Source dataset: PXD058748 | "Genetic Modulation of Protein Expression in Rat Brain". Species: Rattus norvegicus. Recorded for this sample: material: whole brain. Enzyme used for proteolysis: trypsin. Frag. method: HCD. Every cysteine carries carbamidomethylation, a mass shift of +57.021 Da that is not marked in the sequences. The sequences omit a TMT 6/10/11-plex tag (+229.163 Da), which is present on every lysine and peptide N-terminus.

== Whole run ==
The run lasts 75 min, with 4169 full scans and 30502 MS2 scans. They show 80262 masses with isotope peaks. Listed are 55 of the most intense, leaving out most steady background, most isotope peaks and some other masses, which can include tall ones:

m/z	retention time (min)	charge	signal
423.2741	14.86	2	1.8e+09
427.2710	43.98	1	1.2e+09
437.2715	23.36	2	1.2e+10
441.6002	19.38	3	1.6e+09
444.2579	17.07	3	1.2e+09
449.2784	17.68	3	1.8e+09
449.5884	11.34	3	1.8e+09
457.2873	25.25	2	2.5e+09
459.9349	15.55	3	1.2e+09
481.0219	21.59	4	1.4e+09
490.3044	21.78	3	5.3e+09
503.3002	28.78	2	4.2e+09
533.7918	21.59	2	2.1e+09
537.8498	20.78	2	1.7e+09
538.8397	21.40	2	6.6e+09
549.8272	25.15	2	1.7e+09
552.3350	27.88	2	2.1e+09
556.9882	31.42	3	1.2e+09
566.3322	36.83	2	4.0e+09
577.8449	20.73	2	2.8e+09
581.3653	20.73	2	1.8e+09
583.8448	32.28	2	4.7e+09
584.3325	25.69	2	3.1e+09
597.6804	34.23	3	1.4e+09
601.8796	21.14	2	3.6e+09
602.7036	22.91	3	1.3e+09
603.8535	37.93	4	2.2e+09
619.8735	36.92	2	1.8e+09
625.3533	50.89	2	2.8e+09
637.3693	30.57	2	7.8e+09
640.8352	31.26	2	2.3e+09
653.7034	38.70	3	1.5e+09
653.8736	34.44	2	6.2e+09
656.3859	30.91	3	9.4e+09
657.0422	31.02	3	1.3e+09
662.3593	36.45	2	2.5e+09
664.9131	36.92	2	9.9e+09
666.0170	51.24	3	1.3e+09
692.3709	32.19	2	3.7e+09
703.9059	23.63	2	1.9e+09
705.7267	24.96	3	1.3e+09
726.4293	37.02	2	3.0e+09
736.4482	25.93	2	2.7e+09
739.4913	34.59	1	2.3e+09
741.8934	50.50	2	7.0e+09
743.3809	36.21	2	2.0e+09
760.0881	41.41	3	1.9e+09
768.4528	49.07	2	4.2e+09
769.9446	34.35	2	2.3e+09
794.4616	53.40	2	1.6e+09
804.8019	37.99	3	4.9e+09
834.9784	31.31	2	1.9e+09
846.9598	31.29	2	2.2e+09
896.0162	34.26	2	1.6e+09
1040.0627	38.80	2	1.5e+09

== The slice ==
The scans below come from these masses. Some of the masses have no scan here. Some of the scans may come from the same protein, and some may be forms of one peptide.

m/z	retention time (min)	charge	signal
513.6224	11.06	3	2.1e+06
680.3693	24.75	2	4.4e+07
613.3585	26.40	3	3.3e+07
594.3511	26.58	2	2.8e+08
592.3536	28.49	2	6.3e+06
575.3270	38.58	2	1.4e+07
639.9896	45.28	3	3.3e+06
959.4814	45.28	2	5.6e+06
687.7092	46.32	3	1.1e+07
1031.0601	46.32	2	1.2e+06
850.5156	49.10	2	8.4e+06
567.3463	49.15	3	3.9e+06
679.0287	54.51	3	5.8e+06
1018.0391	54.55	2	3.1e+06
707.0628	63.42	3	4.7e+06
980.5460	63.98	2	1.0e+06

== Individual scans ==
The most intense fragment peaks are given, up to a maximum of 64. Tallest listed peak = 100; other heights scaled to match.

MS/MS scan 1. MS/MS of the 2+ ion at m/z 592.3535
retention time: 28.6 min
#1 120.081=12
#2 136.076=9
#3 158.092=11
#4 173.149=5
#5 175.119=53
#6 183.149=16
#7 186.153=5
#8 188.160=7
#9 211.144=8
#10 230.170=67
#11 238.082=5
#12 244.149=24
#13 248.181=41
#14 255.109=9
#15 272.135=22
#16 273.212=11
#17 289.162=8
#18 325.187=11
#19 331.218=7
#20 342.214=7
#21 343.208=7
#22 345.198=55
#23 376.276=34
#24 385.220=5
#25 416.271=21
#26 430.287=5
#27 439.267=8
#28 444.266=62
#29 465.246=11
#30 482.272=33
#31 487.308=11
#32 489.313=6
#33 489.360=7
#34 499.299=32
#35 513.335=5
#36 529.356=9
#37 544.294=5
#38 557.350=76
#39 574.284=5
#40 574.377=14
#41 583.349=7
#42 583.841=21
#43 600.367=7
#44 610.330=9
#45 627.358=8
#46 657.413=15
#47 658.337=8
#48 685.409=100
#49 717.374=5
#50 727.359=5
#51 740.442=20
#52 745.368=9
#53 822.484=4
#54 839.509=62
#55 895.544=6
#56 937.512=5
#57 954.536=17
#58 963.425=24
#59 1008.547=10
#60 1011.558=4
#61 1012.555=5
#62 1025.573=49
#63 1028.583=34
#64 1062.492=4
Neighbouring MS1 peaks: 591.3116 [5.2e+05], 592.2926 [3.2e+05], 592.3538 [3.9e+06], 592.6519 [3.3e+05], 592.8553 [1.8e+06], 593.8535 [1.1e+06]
Fragment annotation: y1 = 175.119, y2 = 289.162, y4 = 499.299, y5 = 627.358, y6 = 740.442, y7 = 839.509, b1 = 345.198, b2 = 444.266, b3 = 557.350, b4 = 685.409, b6 = 895.544, y1-NH3 = 158.092, y2-NH3 = 272.135, y3-NH3 = 385.220, y4-NH3 = 482.272, y5-NH3 = 610.330, y7-NH3 = 822.484, a2 = 416.271, a3 = 529.356, a4 = 657.413, precursor-H2O^2 = 583.349, precursor-NH3^2 = 583.841, int PL-CO = 183.149, int PL = 211.144, int PLN = 325.187, tag ion = 230.170
Interpretation: DVLQPLNR
Chance of being right: 0.99

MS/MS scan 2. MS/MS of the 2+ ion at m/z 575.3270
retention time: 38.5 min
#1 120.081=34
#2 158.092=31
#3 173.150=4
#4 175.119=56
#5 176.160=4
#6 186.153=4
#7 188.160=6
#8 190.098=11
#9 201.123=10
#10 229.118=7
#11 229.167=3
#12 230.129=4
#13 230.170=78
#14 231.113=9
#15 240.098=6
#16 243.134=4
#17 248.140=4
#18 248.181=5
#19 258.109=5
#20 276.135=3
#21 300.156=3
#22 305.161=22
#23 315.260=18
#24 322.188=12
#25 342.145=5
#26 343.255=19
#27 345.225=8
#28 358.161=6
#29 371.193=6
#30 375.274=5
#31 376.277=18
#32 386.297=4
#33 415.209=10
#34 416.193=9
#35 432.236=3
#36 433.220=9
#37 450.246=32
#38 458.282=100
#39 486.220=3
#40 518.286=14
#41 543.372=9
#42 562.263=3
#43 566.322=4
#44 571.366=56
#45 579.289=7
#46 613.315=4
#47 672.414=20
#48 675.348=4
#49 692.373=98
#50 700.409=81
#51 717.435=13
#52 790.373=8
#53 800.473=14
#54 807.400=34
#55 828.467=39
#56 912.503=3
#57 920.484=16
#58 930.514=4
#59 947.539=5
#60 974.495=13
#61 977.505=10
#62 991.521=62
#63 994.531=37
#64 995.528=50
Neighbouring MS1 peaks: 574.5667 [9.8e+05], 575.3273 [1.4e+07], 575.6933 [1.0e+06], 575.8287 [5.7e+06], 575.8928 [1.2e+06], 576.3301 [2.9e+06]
Fragment annotation: y1 = 175.119, y2 = 322.188, y3 = 450.246, y4 = 579.289, y5 = 692.373, y6 = 807.400, b1 = 343.255, b2 = 458.282, b3 = 571.366, b4 = 700.409, b5 = 828.467, y1-NH3 = 158.092, y2-NH3 = 305.161, y3-H2O = 432.236, y3-NH3 = 433.220, y4-NH3 = 562.263, y5-NH3 = 675.348, y6-NH3 = 790.373, a1 = 315.260, a3 = 543.372, a4 = 672.414, a5 = 800.473, precursor-H2O^2 = 566.322, int DL-CO = 201.123, int DL = 229.118, int EQ-H2O = 240.098, int LE = 243.134, int QF-CO = 248.140, int EQ = 258.109, int QF = 276.135, int DLE = 358.161, int LEQ = 371.193, int DLEQ = 486.220, F immonium = 120.081, tag ion = 230.170
Interpretation: IDLEQFR
Chance of being right: 0.45
Other candidates: IDIEQFR (0.45)
The I/L forms fit the peaks equally well.

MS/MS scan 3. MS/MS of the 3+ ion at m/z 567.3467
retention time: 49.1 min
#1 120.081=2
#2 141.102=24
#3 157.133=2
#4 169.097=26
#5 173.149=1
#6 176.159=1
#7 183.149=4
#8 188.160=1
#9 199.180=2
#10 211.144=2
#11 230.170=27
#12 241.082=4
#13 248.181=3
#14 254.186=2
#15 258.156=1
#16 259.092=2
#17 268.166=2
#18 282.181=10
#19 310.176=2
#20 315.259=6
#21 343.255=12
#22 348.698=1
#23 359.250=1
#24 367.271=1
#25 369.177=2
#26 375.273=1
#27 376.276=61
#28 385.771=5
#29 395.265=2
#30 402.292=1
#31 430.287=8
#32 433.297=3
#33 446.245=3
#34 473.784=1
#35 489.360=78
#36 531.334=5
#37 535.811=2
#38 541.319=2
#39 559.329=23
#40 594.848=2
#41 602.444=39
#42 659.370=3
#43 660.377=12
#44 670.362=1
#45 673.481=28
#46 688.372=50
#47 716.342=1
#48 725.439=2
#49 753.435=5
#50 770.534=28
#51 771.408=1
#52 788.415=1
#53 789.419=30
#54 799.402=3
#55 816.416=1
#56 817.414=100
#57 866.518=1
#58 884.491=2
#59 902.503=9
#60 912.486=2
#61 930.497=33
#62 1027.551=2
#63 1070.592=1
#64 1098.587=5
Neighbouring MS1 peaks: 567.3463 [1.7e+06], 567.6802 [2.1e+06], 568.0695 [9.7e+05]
Fragment annotation: y1 = 376.276, y2 = 489.360, y3 = 602.444, y4 = 673.481, y5 = 770.534, y5^2 = 385.771, b1 = 343.255, b2 = 430.287, b3 = 559.329, b4 = 688.372, b5 = 817.414, b6 = 930.497, b7 = 1027.551, b8 = 1098.587, y1-NH3 = 359.250, b3-H2O = 541.319, b4-H2O = 670.362, b5-H2O = 799.402, b6-H2O = 912.486, a1 = 315.259, a2 = 402.292, a3 = 531.334, a4 = 660.377, a5 = 789.419, a6 = 902.503, a8 = 1070.592, int PA-CO = 141.102, int PA = 169.097, int LP-CO = 183.149, int LP = 211.144, int EE-H2O = 241.082, int EE = 259.092, int LPA = 282.181, int LPAI = 395.265, tag ion = 230.170
Interpretation: LSEEELPAILK
Chance of being right: 0.99

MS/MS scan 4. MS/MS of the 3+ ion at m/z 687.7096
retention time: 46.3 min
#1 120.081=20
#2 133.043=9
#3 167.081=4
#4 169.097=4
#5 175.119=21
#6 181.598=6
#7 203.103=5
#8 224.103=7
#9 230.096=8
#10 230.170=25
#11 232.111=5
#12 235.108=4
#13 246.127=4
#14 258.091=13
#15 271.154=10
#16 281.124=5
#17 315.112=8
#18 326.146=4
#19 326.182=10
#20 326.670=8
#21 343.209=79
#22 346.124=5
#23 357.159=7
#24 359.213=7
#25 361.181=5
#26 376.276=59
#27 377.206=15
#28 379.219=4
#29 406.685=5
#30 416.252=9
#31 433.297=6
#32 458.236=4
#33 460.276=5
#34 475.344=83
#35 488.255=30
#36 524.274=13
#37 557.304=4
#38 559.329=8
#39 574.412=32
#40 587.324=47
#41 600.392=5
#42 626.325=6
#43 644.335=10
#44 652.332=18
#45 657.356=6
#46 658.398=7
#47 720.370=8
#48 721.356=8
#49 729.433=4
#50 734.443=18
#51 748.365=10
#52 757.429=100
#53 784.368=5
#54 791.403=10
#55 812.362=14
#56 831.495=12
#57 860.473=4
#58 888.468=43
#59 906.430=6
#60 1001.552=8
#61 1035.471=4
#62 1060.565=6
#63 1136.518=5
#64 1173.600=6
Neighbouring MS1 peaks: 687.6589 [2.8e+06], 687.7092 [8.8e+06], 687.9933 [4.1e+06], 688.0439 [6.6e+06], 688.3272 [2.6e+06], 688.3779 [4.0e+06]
Fragment annotation: y1 = 376.276, y2 = 475.344, y3 = 574.412, y4 = 734.443, y5 = 831.495, y5^2 = 416.252, y8 = 1060.565, b1 = 359.213, b2 = 488.255, b3 = 587.324, b5 = 757.429, b6 = 888.468, b7 = 1001.552, b9 = 1173.600, y10-NH3^2 = 644.335, a3 = 559.329, a5 = 729.433, a6 = 860.473, int PC-CO = 230.096, int PC = 258.091, int GPC = 315.112, int PCV = 357.159, C(cam) immonium = 133.043, tag ion = 230.170
Interpretation: EEVVAMIGDGPCVVK
Chance of being right: 0.99

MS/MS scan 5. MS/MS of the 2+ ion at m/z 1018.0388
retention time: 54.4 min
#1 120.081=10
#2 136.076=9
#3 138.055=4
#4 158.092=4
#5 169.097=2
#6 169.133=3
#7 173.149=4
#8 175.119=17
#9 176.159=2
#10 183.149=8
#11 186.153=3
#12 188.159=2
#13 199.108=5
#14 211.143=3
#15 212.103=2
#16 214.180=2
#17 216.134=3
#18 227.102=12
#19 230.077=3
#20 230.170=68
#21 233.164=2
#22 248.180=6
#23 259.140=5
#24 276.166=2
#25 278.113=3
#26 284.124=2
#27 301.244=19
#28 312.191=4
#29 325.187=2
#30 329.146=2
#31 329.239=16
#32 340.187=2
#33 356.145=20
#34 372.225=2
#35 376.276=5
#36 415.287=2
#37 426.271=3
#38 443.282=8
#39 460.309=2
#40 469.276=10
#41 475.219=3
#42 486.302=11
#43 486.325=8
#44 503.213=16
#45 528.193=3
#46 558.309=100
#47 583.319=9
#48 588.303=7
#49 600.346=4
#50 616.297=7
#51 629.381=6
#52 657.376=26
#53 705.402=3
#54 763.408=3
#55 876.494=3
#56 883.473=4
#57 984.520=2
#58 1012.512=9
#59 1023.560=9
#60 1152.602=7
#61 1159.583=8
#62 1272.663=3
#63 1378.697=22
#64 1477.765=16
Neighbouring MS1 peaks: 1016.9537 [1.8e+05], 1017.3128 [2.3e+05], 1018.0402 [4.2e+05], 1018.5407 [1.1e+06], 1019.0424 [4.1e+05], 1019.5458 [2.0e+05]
Fragment annotation: y1 = 175.119, y2 = 276.166, y4 = 486.302, y5 = 600.346, y6 = 763.408, y7 = 876.494, y8 = 1023.560, y9 = 1152.602, y11 = 1378.697, y12 = 1477.765, b1 = 329.239, b2 = 443.282, b3 = 558.309, b4 = 657.376, b6 = 883.473, b7 = 1012.512, b8 = 1159.583, b9 = 1272.663, y1-NH3 = 158.092, y2-NH3 = 259.140, y3-NH3 = 372.225, y4-NH3 = 469.276, y5-NH3 = 583.319, a1 = 301.244, a2 = 415.287, a4 = 629.381, a7 = 984.520, int PL-CO = 183.149, int PE-CO = 199.108, int PL = 211.143, int NP = 212.103, int PE = 227.102, int ND = 230.077, int YN = 278.113, int PLT = 312.191, int NPL = 325.187, int NDV = 329.146, int PEE = 356.145, int PEEF = 503.213, int PEEFL = 616.297, F immonium = 120.081, Y immonium = 136.076, tag ion = 230.170
Interpretation: VNDVPEEFLYNPLTR
Chance of being right: 0.99

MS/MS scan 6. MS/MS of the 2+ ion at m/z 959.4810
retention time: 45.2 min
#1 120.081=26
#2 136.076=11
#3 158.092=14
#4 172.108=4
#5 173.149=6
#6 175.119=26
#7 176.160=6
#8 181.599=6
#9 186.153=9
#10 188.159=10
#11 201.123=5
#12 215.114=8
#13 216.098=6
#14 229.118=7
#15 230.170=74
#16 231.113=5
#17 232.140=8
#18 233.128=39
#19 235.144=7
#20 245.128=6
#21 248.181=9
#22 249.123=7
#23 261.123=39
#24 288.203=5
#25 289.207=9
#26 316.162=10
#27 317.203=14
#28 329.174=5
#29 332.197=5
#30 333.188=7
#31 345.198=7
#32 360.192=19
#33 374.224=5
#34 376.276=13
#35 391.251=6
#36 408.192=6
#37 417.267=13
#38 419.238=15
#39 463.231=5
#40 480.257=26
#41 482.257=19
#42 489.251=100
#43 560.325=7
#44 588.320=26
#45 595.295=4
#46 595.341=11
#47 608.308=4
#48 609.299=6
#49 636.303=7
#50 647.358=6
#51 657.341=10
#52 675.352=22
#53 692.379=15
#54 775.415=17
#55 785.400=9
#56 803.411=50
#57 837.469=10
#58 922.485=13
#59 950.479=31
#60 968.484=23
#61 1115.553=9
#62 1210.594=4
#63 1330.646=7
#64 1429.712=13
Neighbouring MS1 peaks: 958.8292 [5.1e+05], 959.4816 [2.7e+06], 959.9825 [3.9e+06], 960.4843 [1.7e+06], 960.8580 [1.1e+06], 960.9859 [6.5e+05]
Fragment annotation: y1 = 175.119, y2 = 232.140, y3 = 333.188, y4 = 480.257, y5 = 609.299, y8 = 968.484, y9 = 1115.553, y11 = 1330.646, y12 = 1429.712, b1 = 317.203, b2 = 374.224, b3 = 489.251, b4 = 588.320, b5 = 675.352, b6 = 803.411, b7 = 950.479, b9 = 1210.594, y1-NH3 = 158.092, y2-NH3 = 215.114, y3-NH3 = 316.162, y4-NH3 = 463.231, b5-H2O = 657.341, b6-H2O = 785.400, a1 = 289.207, a4 = 560.325, a5 = 647.358, a6 = 775.415, a7 = 922.485, int VE-CO = 201.123, int SQ = 216.098, int VE = 229.118, int FT-H2O = 231.113, int PY-CO = 233.128, int FP = 245.128, int FT = 249.123, int PY = 261.123, int PYV = 360.192, int FPY = 408.192, int PYVEF = 636.303, F immonium = 120.081, Y immonium = 136.076, tag ion = 230.170
Interpretation: SGDVSQFPYVEFTGR
Chance of being right: 0.99

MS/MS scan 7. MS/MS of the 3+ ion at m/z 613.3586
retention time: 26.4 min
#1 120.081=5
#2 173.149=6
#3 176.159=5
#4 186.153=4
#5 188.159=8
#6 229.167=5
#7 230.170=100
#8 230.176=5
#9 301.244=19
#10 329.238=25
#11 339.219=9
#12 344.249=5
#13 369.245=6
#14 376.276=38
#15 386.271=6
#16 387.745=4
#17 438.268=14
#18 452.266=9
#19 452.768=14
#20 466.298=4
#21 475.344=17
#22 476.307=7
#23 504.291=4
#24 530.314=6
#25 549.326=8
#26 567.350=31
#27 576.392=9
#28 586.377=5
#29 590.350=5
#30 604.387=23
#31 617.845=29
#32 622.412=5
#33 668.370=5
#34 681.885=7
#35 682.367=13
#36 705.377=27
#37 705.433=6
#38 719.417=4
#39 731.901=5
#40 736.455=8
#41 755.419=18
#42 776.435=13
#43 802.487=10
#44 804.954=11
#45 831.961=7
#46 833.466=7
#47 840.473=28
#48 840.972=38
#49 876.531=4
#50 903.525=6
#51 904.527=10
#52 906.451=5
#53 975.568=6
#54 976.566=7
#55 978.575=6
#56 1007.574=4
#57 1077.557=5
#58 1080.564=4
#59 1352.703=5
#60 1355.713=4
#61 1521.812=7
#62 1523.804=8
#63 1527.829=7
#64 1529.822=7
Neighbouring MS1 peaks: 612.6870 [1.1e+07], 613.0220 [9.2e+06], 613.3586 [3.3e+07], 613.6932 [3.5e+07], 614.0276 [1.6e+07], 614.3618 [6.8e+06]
Fragment annotation: y1 = 376.276, y2 = 475.344, y3 = 604.387, y4 = 719.417, y5 = 776.435, y6^2 = 567.350, y8^2 = 681.885, y9^2 = 755.419, b1 = 329.238, b2 = 476.307, b3 = 590.350, b4 = 705.377, b7^2 = 617.845, b8^2 = 682.367, b9^2 = 731.901, y3-H2O = 586.377, a1 = 301.244, int DKG = 530.314, F immonium = 120.081, tag ion = 230.170
Interpretation: VFNDKGDEVK
Chance of being right: 0.99

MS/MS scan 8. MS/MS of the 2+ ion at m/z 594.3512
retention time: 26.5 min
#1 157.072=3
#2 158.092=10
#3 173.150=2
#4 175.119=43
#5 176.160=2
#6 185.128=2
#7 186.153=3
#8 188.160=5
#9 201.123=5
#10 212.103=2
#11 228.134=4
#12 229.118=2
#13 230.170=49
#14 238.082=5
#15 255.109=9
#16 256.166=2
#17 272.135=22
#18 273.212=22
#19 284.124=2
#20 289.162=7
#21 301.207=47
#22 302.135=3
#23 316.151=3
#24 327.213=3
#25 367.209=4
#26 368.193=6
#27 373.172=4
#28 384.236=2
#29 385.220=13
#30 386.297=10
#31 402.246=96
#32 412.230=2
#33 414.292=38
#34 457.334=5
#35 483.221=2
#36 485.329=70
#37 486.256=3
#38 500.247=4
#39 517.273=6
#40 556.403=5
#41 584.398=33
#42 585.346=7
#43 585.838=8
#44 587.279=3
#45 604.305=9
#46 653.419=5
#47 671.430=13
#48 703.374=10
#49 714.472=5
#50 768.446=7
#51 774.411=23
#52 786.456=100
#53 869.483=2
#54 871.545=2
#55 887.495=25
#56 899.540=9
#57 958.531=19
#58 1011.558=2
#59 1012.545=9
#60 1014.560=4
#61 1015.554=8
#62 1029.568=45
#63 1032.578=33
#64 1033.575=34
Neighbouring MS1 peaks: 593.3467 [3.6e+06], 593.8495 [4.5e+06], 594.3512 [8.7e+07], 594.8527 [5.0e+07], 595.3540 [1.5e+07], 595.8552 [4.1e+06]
Fragment annotation: y1 = 175.119, y2 = 289.162, y3 = 402.246, y4 = 517.273, y5 = 604.305, y6 = 703.374, y7 = 774.411, y8 = 887.495, b1 = 301.207, b2 = 414.292, b3 = 485.329, b4 = 584.398, b5 = 671.430, b6 = 786.456, b7 = 899.540, y1-NH3 = 158.092, y2-NH3 = 272.135, y3-H2O = 384.236, y3-NH3 = 385.220, y4-NH3 = 500.247, y5-NH3 = 587.279, y8-H2O = 869.483, b5-H2O = 653.419, b6-H2O = 768.446, a1 = 273.212, a2 = 386.297, a3 = 457.334, a4 = 556.403, a7 = 871.545, precursor-H2O^2 = 585.346, precursor-NH3^2 = 585.838, int LA = 185.128, int DL-CO = 201.123, int LN = 228.134, int DL = 229.118, int VSD-H2O = 284.124, int VSD = 302.135, int SDL = 316.151, int AVSD = 373.172, tag ion = 230.170
Interpretation: ALAVSDLNR
Chance of being right: 0.99

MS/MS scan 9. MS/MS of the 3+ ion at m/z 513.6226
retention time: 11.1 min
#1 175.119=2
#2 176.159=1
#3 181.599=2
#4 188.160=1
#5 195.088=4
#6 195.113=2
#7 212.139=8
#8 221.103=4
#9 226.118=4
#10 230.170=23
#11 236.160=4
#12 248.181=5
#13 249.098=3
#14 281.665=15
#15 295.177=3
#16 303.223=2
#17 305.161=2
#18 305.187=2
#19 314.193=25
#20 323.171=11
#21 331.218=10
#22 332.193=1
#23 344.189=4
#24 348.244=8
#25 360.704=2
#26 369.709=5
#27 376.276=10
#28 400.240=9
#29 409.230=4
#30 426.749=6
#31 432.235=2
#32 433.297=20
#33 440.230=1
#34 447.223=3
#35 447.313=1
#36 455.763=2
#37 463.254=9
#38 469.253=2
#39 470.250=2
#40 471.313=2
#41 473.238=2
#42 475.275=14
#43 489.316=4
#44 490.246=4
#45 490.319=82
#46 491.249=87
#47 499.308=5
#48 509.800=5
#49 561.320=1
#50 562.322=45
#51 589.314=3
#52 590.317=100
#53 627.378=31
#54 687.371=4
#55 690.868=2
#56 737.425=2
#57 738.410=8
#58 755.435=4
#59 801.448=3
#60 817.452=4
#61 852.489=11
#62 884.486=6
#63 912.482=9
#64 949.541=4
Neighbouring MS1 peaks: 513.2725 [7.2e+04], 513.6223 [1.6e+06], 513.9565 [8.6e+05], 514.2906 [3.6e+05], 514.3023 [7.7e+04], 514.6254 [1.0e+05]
Fragment annotation: y1 = 376.276, y2 = 433.297, y3 = 490.319, y4 = 627.378, y4^2 = 314.193, y5 = 755.435, y6 = 852.489, y6^2 = 426.749, y7 = 949.541, y7^2 = 475.275, b1 = 331.218, b2 = 491.249, b3 = 590.317, b4 = 687.371, b6 = 912.482, y5-NH3 = 738.410, y5-NH3^2 = 369.709, b2-H2O = 473.238, a1 = 303.223, a2 = 463.254, a3 = 562.322, a6 = 884.486, int HG = 195.088, int PP = 195.113, int PQ = 226.118, int PPQ = 323.171, tag ion = 230.170
Interpretation: TCVPPQHGGK
Chance of being right: 0.99

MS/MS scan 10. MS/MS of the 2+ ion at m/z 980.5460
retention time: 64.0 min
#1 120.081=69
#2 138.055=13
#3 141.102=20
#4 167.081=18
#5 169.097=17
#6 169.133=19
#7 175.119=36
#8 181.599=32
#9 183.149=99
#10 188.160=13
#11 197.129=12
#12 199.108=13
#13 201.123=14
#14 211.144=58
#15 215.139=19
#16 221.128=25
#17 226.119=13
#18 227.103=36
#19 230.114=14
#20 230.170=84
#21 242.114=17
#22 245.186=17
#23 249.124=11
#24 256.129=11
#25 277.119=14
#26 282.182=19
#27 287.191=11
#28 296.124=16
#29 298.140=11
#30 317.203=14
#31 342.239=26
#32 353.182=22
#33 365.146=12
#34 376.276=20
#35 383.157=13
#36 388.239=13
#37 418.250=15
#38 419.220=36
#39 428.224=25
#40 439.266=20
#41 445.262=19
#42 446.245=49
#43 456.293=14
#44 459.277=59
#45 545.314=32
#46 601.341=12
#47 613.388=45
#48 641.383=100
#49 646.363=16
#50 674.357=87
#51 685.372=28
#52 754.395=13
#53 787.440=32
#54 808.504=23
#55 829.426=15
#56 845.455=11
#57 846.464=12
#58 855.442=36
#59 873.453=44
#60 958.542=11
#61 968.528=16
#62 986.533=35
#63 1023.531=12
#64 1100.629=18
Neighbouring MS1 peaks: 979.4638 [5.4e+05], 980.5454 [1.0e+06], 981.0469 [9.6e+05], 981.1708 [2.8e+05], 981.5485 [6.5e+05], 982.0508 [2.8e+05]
Fragment annotation: y2 = 245.186, y3 = 342.239, b1 = 287.191, b2 = 388.239, b3 = 459.277, b5 = 685.372, b7 = 873.453, b8 = 986.533, b6-H2O = 754.395, b7-H2O = 855.442, b8-H2O = 968.528, a7 = 845.455, a8 = 958.542, int APL = 282.182, int APE = 298.140, F immonium = 120.081, tag ion = 230.170, a7+i = 846.464
Interpretation: GTAPESTLITFEAAPLL
Chance of being right: 0.99

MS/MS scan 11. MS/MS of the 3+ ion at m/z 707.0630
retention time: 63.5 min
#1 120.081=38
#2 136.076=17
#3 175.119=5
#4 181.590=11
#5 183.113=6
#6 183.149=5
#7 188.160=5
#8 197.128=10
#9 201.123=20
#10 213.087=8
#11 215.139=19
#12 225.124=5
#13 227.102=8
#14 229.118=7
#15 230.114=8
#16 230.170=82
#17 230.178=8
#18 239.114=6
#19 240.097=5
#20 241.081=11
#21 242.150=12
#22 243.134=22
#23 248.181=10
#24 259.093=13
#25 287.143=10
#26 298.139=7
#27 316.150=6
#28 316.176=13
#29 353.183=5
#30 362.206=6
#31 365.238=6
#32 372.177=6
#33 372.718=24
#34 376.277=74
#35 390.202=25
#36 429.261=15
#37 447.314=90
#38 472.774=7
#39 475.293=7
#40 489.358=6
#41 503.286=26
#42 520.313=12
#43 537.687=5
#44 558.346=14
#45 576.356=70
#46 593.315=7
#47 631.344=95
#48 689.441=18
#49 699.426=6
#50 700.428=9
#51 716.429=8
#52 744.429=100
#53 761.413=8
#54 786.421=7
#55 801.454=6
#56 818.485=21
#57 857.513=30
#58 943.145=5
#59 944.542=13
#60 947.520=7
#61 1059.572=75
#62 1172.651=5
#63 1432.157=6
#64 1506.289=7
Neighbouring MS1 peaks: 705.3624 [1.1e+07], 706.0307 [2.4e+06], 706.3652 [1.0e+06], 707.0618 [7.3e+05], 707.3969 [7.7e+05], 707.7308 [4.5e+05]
Fragment annotation: y1 = 376.277, y2 = 447.314, y3 = 576.356, y4 = 689.441, y5 = 818.485, y6 = 947.520, b1 = 390.202, b2 = 503.286, b3 = 631.344, b4 = 744.429, b5 = 857.513, b6 = 944.542, b7 = 1059.572, b8 = 1172.651, y3-H2O = 558.346, y5-NH3 = 801.454, a1 = 362.206, a2 = 475.293, a4 = 716.429, int LS-H2O = 183.113, int LS = 201.123, int LE-CO = 215.139, int LE-H2O = 225.124, int DL = 229.118, int EE-H2O = 241.081, int LQ = 242.150, int LE = 243.134, int EE = 259.093, int LSD-H2O = 298.139, int LSD = 316.150, int LEE = 372.177, tag ion = 230.170
Interpretation: CLQLLSDLEELEAK
Chance of being right: 0.99

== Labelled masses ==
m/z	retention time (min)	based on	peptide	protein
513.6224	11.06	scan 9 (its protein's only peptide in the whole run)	TCVPPQHGGK	Adgrb2 (rests on one peptide)
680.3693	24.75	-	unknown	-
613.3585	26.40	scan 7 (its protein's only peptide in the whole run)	VFNDKGDEVK	Oscp1 (rests on one peptide)
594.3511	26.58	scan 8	ALAVSDLNR	Pc
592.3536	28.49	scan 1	DVLQPLNR	Sh3bp1
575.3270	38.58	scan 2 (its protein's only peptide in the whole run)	IDLEQFR (I or L uncertain)	Rit2 (rests on one peptide)
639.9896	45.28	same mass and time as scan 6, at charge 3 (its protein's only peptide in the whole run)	SGDVSQFPYVEFTGR	Tmem106b (rests on one peptide)
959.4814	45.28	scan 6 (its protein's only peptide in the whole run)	SGDVSQFPYVEFTGR	Tmem106b (rests on one peptide)
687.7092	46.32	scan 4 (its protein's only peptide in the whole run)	EEVVAMIGDGPCVVK	Plxnb1 (rests on one peptide)
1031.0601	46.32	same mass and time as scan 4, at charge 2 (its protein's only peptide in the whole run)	EEVVAMIGDGPCVVK	Plxnb1 (rests on one peptide)
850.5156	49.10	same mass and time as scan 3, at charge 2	LSEEELPAILK	Sh3bp1
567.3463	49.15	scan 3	LSEEELPAILK	Sh3bp1
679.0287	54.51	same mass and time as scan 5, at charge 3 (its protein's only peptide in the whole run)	VNDVPEEFLYNPLTR	Sec24b (rests on one peptide)
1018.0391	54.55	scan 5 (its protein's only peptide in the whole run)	VNDVPEEFLYNPLTR	Sec24b (rests on one peptide)
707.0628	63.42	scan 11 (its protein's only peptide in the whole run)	CLQLLSDLEELEAK	Ccdc115 (rests on one peptide)
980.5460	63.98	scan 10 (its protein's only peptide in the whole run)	GTAPESTLITFEAAPLL	Tmem115 (rests on one peptide)

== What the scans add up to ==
- Scans 1 and 3: 2 peptides of SH3 domain-binding protein 1 (Sh3bp1, D3ZFJ3). These scans cover residues 122-140 of its 689 residues.